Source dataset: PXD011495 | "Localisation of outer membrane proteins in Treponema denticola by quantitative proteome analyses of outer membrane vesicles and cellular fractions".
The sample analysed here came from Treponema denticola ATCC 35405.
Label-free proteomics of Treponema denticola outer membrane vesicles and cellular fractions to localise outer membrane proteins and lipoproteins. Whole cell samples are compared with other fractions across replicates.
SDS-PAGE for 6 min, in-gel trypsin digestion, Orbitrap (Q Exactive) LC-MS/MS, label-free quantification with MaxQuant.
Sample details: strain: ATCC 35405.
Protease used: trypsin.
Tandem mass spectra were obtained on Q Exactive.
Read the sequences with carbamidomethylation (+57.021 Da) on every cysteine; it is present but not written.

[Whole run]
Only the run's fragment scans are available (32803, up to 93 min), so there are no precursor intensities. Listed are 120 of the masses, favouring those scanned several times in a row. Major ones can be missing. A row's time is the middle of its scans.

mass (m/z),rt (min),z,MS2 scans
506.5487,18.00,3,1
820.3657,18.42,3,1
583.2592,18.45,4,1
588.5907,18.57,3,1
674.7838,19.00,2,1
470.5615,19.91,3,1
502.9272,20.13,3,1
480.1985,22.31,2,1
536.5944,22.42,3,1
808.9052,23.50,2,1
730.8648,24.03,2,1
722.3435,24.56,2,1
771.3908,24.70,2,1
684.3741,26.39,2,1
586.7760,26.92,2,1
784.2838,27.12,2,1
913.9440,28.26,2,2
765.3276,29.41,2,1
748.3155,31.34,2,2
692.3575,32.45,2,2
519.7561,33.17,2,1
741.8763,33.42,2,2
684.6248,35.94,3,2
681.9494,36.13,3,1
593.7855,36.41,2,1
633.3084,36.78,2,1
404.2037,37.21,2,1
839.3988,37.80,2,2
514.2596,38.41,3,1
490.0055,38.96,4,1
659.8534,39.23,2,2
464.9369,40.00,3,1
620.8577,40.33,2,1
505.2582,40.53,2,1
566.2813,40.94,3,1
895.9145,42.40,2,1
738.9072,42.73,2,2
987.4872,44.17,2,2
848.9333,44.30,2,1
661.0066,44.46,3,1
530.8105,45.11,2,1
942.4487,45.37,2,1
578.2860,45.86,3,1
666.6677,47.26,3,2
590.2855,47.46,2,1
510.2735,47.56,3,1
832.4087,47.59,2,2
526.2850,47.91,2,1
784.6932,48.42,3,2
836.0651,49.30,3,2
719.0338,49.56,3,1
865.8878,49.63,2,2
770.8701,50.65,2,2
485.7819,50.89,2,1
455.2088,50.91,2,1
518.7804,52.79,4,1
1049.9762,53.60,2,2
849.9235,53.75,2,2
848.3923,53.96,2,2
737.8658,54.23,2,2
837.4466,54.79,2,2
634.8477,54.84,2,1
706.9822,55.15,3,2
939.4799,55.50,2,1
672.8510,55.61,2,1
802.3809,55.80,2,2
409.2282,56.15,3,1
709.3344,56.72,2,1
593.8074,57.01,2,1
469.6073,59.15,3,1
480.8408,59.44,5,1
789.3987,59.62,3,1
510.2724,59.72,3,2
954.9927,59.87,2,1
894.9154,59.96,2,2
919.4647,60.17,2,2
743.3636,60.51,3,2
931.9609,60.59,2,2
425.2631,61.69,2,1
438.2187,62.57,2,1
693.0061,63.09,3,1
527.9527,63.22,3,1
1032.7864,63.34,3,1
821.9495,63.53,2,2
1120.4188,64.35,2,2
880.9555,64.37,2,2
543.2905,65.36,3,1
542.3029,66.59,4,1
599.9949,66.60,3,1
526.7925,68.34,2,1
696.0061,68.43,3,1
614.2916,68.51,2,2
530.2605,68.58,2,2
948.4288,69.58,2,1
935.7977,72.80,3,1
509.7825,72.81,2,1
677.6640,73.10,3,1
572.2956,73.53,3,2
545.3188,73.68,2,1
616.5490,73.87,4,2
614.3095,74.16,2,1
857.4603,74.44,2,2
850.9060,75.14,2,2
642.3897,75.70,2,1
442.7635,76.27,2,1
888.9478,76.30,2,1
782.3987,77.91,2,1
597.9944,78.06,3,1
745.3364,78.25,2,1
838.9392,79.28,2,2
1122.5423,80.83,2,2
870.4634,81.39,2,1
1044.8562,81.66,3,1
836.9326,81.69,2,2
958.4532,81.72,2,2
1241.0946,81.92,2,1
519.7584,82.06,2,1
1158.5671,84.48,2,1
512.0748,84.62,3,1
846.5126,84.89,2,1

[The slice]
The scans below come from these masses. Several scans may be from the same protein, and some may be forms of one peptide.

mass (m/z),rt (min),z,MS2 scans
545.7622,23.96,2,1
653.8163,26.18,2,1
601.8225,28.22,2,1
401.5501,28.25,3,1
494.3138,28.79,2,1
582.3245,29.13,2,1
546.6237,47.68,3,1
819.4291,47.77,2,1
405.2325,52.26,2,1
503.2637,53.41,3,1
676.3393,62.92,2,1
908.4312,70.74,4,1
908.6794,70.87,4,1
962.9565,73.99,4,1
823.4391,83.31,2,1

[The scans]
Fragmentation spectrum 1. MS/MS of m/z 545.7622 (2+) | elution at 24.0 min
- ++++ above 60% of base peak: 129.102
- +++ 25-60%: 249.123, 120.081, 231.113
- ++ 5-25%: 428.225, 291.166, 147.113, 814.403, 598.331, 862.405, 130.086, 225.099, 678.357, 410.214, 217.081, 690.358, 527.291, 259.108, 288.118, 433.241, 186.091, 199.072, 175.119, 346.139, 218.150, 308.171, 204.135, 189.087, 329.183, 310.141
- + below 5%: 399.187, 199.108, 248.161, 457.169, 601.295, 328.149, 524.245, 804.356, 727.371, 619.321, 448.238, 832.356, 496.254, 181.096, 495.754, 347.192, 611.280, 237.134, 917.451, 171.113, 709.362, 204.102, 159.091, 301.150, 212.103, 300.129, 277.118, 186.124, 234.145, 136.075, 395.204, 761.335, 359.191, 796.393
Top candidate: EFSEAVHSGK
Probability correct: 0.99
Source protein: Glucose-6-phosphate isomerase (pgi, Q73K18)
Peak assignments: 120.081 is imm. F; 129.102 is y1-H2O; 130.086 is y1-NH3; 147.113 is y1; 186.124 is y2-H2O; 204.135 is y2; 249.123 is a2; 259.108 is b2-H2O; 277.118 is b2; 288.118 is SEA internal; 291.166 is y3; 308.171 is AVH internal; 346.139 is b3-H2O; 395.204 is AVHS internal; 410.214 is y4-H2O; 428.225 is y4; 527.291 is y5; 598.331 is y6; 709.362 is y7-H2O; 727.371 is y7; 796.393 is y8-H2O; 814.403 is y8

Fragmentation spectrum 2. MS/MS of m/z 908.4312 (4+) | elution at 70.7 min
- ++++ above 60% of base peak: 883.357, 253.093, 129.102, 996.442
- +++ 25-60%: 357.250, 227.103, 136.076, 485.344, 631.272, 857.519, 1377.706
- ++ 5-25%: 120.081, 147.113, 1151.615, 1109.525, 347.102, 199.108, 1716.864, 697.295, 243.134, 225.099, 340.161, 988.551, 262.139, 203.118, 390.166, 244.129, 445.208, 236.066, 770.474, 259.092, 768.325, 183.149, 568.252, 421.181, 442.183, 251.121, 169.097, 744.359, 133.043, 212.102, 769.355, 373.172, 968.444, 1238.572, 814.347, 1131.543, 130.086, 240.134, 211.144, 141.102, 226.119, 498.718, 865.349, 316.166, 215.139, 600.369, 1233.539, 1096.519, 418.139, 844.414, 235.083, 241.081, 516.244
Top candidate: DHPAFEADIIEEACGEKPNQPEYMSGLDKPIK isolated at M+2
Probability correct: 0.99
Source protein: Threonine synthase, putative (TDE_2676, Q73J99)
Peak assignments: 120.081 is imm. F; 129.102 is y1-H2O; 130.086 is y1-NH3; 133.043 is imm. C(cam); 136.076 is imm. Y; 141.102 is PA-CO internal; 147.113 is y1; 169.097 is PA internal; 183.149 is PI-CO internal; 199.108 is PE-CO internal; 211.144 is PI internal; 212.102 is PN internal; 215.139 is IE-CO internal; 225.099 is a2; 226.119 is QP internal; 227.103 is PE internal; 235.083 is b2-H2O; 241.081 is EE-H2O internal; 243.134 is IE internal; 244.129 is DK internal; 253.093 is b2; 259.092 is EE internal; 316.166 is PAF internal; 340.161 is PNQ internal; 347.102 is CGE internal; 357.250 is y3; 373.172 is SGLD internal; 390.166 is PEY internal; 418.139 is EACG internal; 421.181 is b4; 442.183 is b8^2; 445.208 is PAFE internal; 485.344 is y4; 498.718 is b9^2; 516.244 is PAFEA internal; 568.252 is b5; 600.369 is y5; 631.272 is PAFEAD internal; 697.295 is b6; 768.325 is b7; 770.474 is y7; 857.519 is y8; 865.349 is b8-H2O; 883.357 is b8; 968.444 is a9; 988.551 is y9; 996.442 is b9; 1109.525 is b10; 1131.543 is y20^2; 1151.615 is y10; 1238.572 is b11; 1377.706 is y12; 1716.864 is y15

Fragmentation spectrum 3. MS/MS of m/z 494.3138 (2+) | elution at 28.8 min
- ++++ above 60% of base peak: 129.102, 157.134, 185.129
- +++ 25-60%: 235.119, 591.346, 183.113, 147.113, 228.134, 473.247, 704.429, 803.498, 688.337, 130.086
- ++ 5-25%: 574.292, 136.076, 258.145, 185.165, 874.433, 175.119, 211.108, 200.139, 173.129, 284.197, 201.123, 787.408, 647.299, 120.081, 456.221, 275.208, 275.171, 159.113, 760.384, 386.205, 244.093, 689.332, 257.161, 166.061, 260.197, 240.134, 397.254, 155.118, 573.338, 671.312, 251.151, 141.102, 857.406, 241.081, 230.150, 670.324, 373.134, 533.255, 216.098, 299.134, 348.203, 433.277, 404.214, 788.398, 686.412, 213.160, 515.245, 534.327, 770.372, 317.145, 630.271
Top candidate: AIVLGTGTKK
Probability correct: 0.99
Source protein: Threonine synthase, putative (TDE_2676, Q73J99)
Peak assignments: 129.102 is y1-H2O; 130.086 is y1-NH3; 147.113 is y1; 157.134 is a2; 185.129 is b2; 216.098 is GTG internal; 275.208 is y2; 284.197 is b3; 317.145 is GTGT internal; 433.277 is y4; 534.327 is y5; 573.338 is y6-H2O; 591.346 is y6; 704.429 is y7; 803.498 is y8

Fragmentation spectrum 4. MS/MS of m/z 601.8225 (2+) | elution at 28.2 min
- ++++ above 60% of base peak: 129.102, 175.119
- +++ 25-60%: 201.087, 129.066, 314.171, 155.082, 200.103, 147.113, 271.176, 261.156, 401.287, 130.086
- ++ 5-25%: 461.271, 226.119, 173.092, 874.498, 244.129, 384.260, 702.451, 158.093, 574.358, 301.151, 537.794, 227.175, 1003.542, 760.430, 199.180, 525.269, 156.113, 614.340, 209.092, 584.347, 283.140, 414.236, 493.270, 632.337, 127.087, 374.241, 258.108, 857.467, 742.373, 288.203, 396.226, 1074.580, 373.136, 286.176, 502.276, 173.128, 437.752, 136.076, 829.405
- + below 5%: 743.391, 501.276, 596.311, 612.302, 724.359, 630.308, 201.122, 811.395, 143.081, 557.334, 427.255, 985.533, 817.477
Top candidate: GAAEGDKLSLNK
Probability correct: 0.99
Source protein: Glucose-6-phosphate isomerase (pgi, Q73K18)
Peak assignments: 129.066 is b2; 129.102 is y1-H2O; 130.086 is y1-NH3; 147.113 is y1; 200.103 is b3; 244.129 is y2-NH3; 258.108 is AEG internal; 261.156 is y2; 301.151 is GDK internal; 373.136 is AEGD internal; 374.241 is y3; 414.236 is GDKL internal; 437.752 is y8^2; 461.271 is y4; 493.270 is y9-H2O^2; 502.276 is y9^2; 537.794 is y10^2; 557.334 is y5-NH3; 574.358 is y5; 702.451 is y6; 724.359 is b8-H2O; 742.373 is b8; 811.395 is b9-H2O; 817.477 is y7; 829.405 is b9; 857.467 is y8-NH3; 874.498 is y8; 985.533 is y9-H2O; 1003.542 is y9; 1074.580 is y10

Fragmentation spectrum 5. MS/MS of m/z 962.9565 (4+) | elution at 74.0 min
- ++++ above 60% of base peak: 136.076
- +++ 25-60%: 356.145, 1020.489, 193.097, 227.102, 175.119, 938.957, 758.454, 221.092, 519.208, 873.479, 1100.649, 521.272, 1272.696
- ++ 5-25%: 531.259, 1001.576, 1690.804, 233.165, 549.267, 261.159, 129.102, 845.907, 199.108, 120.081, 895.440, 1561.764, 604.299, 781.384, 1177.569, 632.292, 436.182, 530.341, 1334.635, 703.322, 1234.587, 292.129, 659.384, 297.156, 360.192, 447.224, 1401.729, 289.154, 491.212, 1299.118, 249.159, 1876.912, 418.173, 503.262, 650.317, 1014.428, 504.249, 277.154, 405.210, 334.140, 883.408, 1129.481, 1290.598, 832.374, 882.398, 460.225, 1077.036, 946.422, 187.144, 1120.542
Top candidate: GYASGIPEEYLAENGGSIYSVECEGDVKDVENLKR isolated at M+1
Probability correct: 0.99
Source protein: Threonine synthase, putative (TDE_2676, Q73J99)
Peak assignments: 136.076 is imm. Y; 175.119 is y1; 193.097 is a2; 199.108 is PE-CO internal; 221.092 is b2; 227.102 is PE internal; 249.159 is YL-CO internal; 277.154 is YL internal; 292.129 is b3; 356.145 is PEE internal; 418.173 is b5-H2O; 436.182 is b5; 519.208 is PEEY internal; 521.272 is a6; 530.341 is y4; 531.259 is b6-H2O; 549.267 is b6; 632.292 is PEEYL internal; 659.384 is y5; 758.454 is y6; 781.384 is y13^2; 845.907 is y14^2; 873.479 is y7; 895.440 is y15^2; 938.957 is y16^2; 1001.576 is y8; 1020.489 is y17^2; 1077.036 is y18^2; 1100.649 is y9; 1120.542 is y19^2; 1177.569 is y21^2; 1234.587 is y22^2; 1272.696 is y11; 1290.598 is y23-NH3^2; 1299.118 is y23^2; 1334.635 is y24^2; 1401.729 is y12; 1561.764 is y13; 1690.804 is y14; 1876.912 is y16

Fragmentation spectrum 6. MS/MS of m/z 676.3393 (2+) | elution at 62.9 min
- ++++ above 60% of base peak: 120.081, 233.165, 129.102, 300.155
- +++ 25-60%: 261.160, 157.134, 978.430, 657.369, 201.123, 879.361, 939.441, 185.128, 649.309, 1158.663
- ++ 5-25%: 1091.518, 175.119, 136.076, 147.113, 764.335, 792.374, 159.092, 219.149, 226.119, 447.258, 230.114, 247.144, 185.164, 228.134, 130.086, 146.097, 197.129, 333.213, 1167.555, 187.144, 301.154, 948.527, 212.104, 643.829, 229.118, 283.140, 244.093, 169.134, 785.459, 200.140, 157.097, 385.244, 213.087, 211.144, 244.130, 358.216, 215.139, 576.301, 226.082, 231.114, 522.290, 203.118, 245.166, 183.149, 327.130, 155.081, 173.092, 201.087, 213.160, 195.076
Top candidate: LADIFDTENSVK
Probability correct: 0.99
Source protein: Glucose-6-phosphate isomerase (pgi, Q73K18)
Peak assignments: 120.081 is imm. F; 129.102 is y1-H2O; 130.086 is y1-NH3; 147.113 is y1; 157.134 is a2; 185.128 is b2; 300.155 is b3; 333.213 is y3; 447.258 is y4; 576.301 is y5; 792.374 is y7; 939.441 is y8; 1167.555 is y10

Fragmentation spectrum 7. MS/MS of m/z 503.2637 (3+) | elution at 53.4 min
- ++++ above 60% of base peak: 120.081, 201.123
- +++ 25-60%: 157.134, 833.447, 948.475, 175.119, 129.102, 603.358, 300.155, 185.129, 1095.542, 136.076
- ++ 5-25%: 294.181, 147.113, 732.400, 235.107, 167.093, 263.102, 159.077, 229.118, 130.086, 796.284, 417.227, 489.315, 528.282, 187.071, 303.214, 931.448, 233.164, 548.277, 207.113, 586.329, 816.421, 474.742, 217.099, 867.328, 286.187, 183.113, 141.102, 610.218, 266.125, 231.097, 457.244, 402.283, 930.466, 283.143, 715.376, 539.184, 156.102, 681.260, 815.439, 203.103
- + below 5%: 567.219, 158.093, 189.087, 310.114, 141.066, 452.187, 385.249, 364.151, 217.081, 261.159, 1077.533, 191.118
Compared with scan 6, the neutral mass is about 156.11 Da heavier. The peaks in common include that scan's b2 and b3. Moved by the same mass: that scan's y1 to 303.214 (y2 here), y3 to 489.315 (y4 here), y4 to 603.358 (y5 here), y5 to 732.400 (y6 here), y7 to 948.475 (y8 here).
Top candidate: LADIFDTENSVKR
Probability correct: 0.99
Source protein: Glucose-6-phosphate isomerase (pgi, Q73K18)
Peak assignments: 120.081 is imm. F; 157.134 is a2; 158.093 is y1-NH3; 159.077 is AD-CO internal; 175.119 is y1; 185.129 is b2; 187.071 is AD internal; 189.087 is DT-CO internal; 201.123 is DI-CO internal; 203.103 is TE-CO internal; 217.081 is DT internal; 229.118 is DI internal; 231.097 is TE internal; 233.164 is IF-CO internal; 235.107 is FD-CO internal; 261.159 is IF internal; 263.102 is FD internal; 286.187 is y2-NH3; 300.155 is b3; 303.214 is y2; 364.151 is FDT internal; 402.283 is y3; 417.227 is y7^2; 474.742 is y8^2; 489.315 is y4; 548.277 is y9^2; 586.329 is y5-NH3; 603.358 is y5; 715.376 is y6-NH3; 732.400 is y6; 815.439 is y7-H2O; 816.421 is y7-NH3; 833.447 is y7; 930.466 is y8-H2O; 931.448 is y8-NH3; 948.475 is y8; 1077.533 is y9-H2O; 1095.542 is y9

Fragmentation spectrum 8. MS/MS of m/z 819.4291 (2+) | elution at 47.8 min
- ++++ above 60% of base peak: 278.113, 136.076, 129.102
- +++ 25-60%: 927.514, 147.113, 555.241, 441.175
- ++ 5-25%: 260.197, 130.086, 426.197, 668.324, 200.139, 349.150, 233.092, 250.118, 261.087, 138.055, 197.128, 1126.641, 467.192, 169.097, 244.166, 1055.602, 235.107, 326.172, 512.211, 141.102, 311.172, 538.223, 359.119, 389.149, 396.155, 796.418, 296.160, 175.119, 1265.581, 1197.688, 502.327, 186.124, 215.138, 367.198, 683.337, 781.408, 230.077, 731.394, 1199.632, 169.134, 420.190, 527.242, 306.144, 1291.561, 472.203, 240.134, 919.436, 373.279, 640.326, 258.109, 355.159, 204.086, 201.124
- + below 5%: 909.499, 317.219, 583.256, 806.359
Top candidate: YNYAAKPVNDEILK
Probability correct: 0.99
Source protein: Glucose-6-phosphate isomerase (pgi, Q73K18)
Peak assignments: 129.102 is y1-H2O; 130.086 is y1-NH3; 136.076 is imm. Y; 147.113 is y1; 169.134 is PV-CO internal; 197.128 is PV internal; 200.139 is AK internal; 230.077 is ND internal; 235.107 is YA internal; 250.118 is a2; 260.197 is y2; 261.087 is b2-NH3; 278.113 is b2; 306.144 is YAA internal; 311.172 is PVN internal; 349.150 is NYA internal; 359.119 is NDE internal; 373.279 is y3; 420.190 is NYAA internal; 426.197 is PVND internal; 441.175 is b3; 472.203 is NDEI internal; 502.327 is y4; 512.211 is b4; 555.241 is PVNDE internal; 583.256 is b5; 668.324 is PVNDEI internal; 731.394 is y6; 909.499 is y8-H2O; 927.514 is y8; 1055.602 is y9; 1126.641 is y10; 1197.688 is y11; 1265.581 is b11

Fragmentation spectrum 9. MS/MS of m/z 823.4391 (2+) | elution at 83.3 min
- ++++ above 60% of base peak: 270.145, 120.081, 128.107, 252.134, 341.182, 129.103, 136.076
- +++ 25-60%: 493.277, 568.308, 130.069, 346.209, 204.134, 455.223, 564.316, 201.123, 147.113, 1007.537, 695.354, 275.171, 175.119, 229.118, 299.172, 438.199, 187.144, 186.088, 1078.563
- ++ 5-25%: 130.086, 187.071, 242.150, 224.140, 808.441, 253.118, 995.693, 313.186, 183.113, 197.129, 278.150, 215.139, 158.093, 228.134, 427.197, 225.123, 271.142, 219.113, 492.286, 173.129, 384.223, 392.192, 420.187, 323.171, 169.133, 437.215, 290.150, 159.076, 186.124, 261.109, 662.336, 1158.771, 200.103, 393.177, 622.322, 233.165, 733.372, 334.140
Top candidate: (ac)-LNANLAAQIMAFAAGK
Probability correct: 0.80
Source protein: Glucose-6-phosphate isomerase (pgi, Q73K18), if the peptide is right
Peak assignments: 120.081 is imm. F; 128.107 is a1; 129.103 is y1-H2O; 130.086 is y1-NH3; 147.113 is y1; 158.093 is NA-CO internal; 186.088 is NA internal; 186.124 is y2-H2O; 200.103 is AQ internal; 204.134 is y2; 219.113 is AF internal; 228.134 is NL internal; 242.150 is a2; 252.134 is b2-H2O; 253.118 is b2-NH3; 270.145 is b2; 271.142 is AAQ internal; 275.171 is y3; 290.150 is AFA internal; 299.172 is ANL internal; 313.186 is a3; 323.171 is b3-H2O; 341.182 is b3; 346.209 is y4; 384.223 is LAAQ internal; 437.215 is b4-H2O; 438.199 is b4-NH3; 455.223 is b4; 493.277 is y5; 564.316 is y6; 568.308 is b5; 622.322 is b6-NH3; 695.354 is y7; 808.441 is y8; 1007.537 is y10; 1078.563 is y11

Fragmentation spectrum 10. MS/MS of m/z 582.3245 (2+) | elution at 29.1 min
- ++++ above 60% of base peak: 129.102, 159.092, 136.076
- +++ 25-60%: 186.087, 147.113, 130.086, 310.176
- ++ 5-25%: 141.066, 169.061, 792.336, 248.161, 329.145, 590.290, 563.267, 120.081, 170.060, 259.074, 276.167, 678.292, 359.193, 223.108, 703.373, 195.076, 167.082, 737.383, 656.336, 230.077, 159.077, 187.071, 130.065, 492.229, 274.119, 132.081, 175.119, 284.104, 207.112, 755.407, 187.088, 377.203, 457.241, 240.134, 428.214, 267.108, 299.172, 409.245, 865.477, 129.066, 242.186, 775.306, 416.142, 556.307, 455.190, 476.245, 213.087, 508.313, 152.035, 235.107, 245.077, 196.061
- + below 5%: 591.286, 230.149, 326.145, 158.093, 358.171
Top candidate: GQLKNDVVYK
Probability correct: 0.99
Source protein: Glucose-6-phosphate isomerase (pgi, Q73K18)
Peak assignments: 129.102 is y1-H2O; 130.086 is y1-NH3; 136.076 is imm. Y; 147.113 is y1; 158.093 is a2; 169.061 is b2-NH3; 186.087 is b2; 299.172 is b3; 310.176 is y2; 329.145 is NDV internal; 358.171 is KND internal; 409.245 is y3; 428.214 is NDVV internal; 457.241 is KNDV internal; 508.313 is y4; 656.336 is b6; 737.383 is y6; 755.407 is b7; 865.477 is y7
Likely interfering peptide: ADWNDADETK, 2+, precursor 582.74. Ions: 187.071 is b2; 248.161 is y2; 377.203 is y3; 492.229 is y4; 563.267 is y5; 678.292 is y6; 792.336 is y7

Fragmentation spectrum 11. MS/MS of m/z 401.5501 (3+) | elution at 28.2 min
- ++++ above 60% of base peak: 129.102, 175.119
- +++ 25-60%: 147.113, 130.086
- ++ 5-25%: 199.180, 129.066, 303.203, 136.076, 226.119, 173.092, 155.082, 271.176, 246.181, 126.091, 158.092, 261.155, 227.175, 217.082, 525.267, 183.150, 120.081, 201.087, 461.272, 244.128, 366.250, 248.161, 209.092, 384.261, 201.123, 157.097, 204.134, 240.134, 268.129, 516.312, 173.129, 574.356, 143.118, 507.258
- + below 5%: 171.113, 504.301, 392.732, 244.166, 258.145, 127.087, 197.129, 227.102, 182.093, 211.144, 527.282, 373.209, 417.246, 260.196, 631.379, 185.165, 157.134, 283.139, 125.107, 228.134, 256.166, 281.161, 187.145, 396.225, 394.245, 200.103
Same neutral mass as scan 4, in a different charge state and at about the same time. The peaks in common include that scan's b2, b3, y1, y2, y4 and y5.
Top candidate: GAAEGDKLSLNK
Probability correct: 0.98
Source protein: Glucose-6-phosphate isomerase (pgi, Q73K18)
Peak assignments: 129.066 is b2; 129.102 is y1-H2O; 130.086 is y1-NH3; 147.113 is y1; 182.093 is b3-H2O; 200.103 is b3; 244.128 is y2-NH3; 261.155 is y2; 461.272 is y4; 574.356 is y5

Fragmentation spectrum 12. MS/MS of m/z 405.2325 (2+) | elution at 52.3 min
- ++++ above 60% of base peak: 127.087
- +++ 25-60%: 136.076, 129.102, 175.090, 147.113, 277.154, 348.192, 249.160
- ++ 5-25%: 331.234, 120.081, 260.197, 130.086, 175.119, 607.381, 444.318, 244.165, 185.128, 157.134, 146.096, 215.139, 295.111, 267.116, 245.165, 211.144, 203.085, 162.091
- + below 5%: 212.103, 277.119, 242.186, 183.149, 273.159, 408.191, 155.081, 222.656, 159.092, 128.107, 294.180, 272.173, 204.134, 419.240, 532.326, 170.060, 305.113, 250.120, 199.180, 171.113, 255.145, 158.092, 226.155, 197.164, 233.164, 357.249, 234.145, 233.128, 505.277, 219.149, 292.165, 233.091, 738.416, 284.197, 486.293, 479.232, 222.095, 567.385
Top candidate: AMYIALK
Probability correct: 0.99
Source protein: Glucose-6-phosphate isomerase (pgi, Q73K18)
Peak assignments: 129.102 is y1-H2O; 130.086 is y1-NH3; 136.076 is imm. Y; 147.113 is y1; 175.090 is a2; 203.085 is b2; 242.186 is y2-H2O; 260.197 is y2; 331.234 is y3; 348.192 is YIA internal; 444.318 is y4; 479.232 is b4; 607.381 is y5; 738.416 is y6

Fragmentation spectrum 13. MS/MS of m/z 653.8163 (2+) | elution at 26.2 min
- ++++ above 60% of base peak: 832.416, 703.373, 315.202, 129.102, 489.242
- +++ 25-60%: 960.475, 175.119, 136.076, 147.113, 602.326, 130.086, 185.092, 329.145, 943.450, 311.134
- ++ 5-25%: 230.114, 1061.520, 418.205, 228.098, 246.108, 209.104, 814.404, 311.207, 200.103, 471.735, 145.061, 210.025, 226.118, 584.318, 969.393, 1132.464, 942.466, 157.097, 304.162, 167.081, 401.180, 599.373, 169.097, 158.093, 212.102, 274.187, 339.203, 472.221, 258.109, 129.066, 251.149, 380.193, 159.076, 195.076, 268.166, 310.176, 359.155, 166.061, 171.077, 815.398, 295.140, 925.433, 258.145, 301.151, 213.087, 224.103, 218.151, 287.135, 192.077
Top candidate: SGTTQETLANER
Probability correct: 0.99
Source protein: Glucose-6-phosphate isomerase (pgi, Q73K18)
Peak assignments: 145.061 is b2; 158.093 is y1-NH3; 159.076 is GT internal; 175.119 is y1; 212.102 is TQ-H2O internal; 228.098 is b3-H2O; 230.114 is TQ internal; 246.108 is b3; 258.109 is QE internal; 287.135 is y2-NH3; 304.162 is y2; 329.145 is b4-H2O; 359.155 is TQE internal; 401.180 is y3-NH3; 418.205 is y3; 471.735 is y8-H2O^2; 489.242 is y4; 584.318 is y5-H2O; 602.326 is y5; 703.373 is y6; 814.404 is y7-H2O; 832.416 is y7; 942.466 is y8-H2O; 943.450 is y8-NH3; 960.475 is y8; 1061.520 is y9

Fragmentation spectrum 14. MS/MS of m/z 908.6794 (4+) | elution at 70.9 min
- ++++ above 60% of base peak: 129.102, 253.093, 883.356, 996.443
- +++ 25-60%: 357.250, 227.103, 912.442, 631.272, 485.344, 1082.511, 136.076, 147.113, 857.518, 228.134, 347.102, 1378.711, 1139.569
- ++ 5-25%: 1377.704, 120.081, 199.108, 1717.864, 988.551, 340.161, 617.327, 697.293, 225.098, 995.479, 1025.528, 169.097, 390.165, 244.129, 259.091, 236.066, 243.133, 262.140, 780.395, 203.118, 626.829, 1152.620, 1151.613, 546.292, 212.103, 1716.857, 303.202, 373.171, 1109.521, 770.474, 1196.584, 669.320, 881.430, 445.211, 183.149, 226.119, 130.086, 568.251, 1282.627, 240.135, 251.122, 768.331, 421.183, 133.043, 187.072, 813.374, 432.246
Top candidate: DHPAFEADIIEEACGEKPNQPEYMSGLDKPIK isolated at M+3
Probability correct: 0.90
Close rivals: DHPAFEADIIEEACGEKPN(deam)QPEYMSGLDKPIK isolated at M+2 (confidence 0.05)
Source protein: Threonine synthase, putative (TDE_2676, Q73J99)
Peak assignments for the first candidate: 120.081 is imm. F; 129.102 is y1-H2O; 130.086 is y1-NH3; 133.043 is imm. C(cam); 136.076 is imm. Y; 147.113 is y1; 169.097 is PA internal; 187.072 is AD internal; 199.108 is PE-CO internal; 212.103 is PN internal; 225.098 is a2; 226.119 is QP internal; 227.103 is PE internal; 243.133 is IE internal; 244.129 is DK internal; 253.093 is b2; 259.091 is EE internal; 340.161 is PNQ internal; 347.102 is CGE internal; 357.250 is y3; 373.171 is SGLD internal; 390.165 is PEY internal; 421.183 is b4; 445.211 is PAFE internal; 485.344 is y4; 568.251 is b5; 631.272 is PAFEAD internal; 697.293 is b6; 768.331 is b7; 770.474 is y7; 883.356 is b8; 988.551 is y9; 996.443 is b9; 1109.521 is b10; 1151.613 is y10; 1152.620 is y10 M+1; 1377.704 is y12; 1378.711 is y12 M+1; 1716.857 is y15; 1717.864 is y15 M+1

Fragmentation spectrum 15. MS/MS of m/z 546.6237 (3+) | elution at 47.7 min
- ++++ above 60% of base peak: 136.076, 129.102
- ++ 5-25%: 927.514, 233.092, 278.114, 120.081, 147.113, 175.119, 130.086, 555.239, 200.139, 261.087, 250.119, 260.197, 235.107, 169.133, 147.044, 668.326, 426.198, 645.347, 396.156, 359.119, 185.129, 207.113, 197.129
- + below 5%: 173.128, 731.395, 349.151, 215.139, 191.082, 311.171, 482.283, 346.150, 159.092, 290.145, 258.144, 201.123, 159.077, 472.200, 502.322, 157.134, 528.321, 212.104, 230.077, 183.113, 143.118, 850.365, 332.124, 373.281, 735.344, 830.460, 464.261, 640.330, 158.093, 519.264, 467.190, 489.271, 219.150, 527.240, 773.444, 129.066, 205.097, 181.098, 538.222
The same neutral mass as scan 8, at another charge and at about the same time. Recurring here: scan 8's b2, y1, y2, y3, y4, y6 and y8.
Top candidate: YNYAAKPVNDEILK
Probability correct: 0.90
Close rivals: YNAYAKPVNDEILK (confidence 0.05)
Source protein: Glucose-6-phosphate isomerase (pgi, Q73K18)
Peak assignments for the first candidate: 129.102 is y1-H2O; 130.086 is y1-NH3; 136.076 is imm. Y; 147.113 is y1; 250.119 is a2; 260.197 is y2; 261.087 is b2-NH3; 278.114 is b2; 311.171 is PVN internal; 349.151 is NYA internal; 359.119 is NDE internal; 373.281 is y3; 426.198 is PVND internal; 464.261 is y8^2; 472.200 is NDEI internal; 502.322 is y4; 555.239 is PVNDE internal; 668.326 is PVNDEI internal; 731.395 is y6; 830.460 is y7; 927.514 is y8

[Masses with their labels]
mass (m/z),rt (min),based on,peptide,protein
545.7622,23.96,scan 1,EFSEAVHSGK,pgi
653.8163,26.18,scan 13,SGTTQETLANER,pgi
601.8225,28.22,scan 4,GAAEGDKLSLNK,pgi
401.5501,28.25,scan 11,GAAEGDKLSLNK,pgi
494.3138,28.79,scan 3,AIVLGTGTKK,"Threonine synthase, putative (Q73J99)"
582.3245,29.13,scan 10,GQLKNDVVYK,pgi
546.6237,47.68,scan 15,YNYAAKPVNDEILK,pgi
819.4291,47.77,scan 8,YNYAAKPVNDEILK,pgi
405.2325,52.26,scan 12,AMYIALK,pgi
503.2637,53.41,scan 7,LADIFDTENSVKR,pgi
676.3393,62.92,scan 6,LADIFDTENSVK,pgi
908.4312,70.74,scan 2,DHPAFEADIIEEACGEKPNQPEYMSGLDKPIK isolated at M+2,"Threonine synthase, putative (Q73J99)"
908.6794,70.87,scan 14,DHPAFEADIIEEACGEKPNQPEYMSGLDKPIK isolated at M+3,"Threonine synthase, putative (Q73J99)"
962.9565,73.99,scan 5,GYASGIPEEYLAENGGSIYSVECEGDVKDVENLKR isolated at M+1,"Threonine synthase, putative (Q73J99)"
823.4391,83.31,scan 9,(ac)-LNANLAAQIMAFAAGK (uncertain),"pgi, if the peptide is right"

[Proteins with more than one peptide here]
- Scans 1, 4, 6, 7, 8, 10, 11, 12, 13 and 15: 8 peptides of Glucose-6-phosphate isomerase (pgi, Q73K18). These scans cover residues 28-40, 54-67, 106-115, 132-141, 167-173, 213-224 and 297-308 of its 525 residues. Scan 9 may belong here too.
- Scans 2, 3, 5 and 14: 3 peptides of Threonine synthase, putative (TDE_2676, Q73J99). These scans cover residues 130-139, 163-197 and 385-416 of its 437 residues.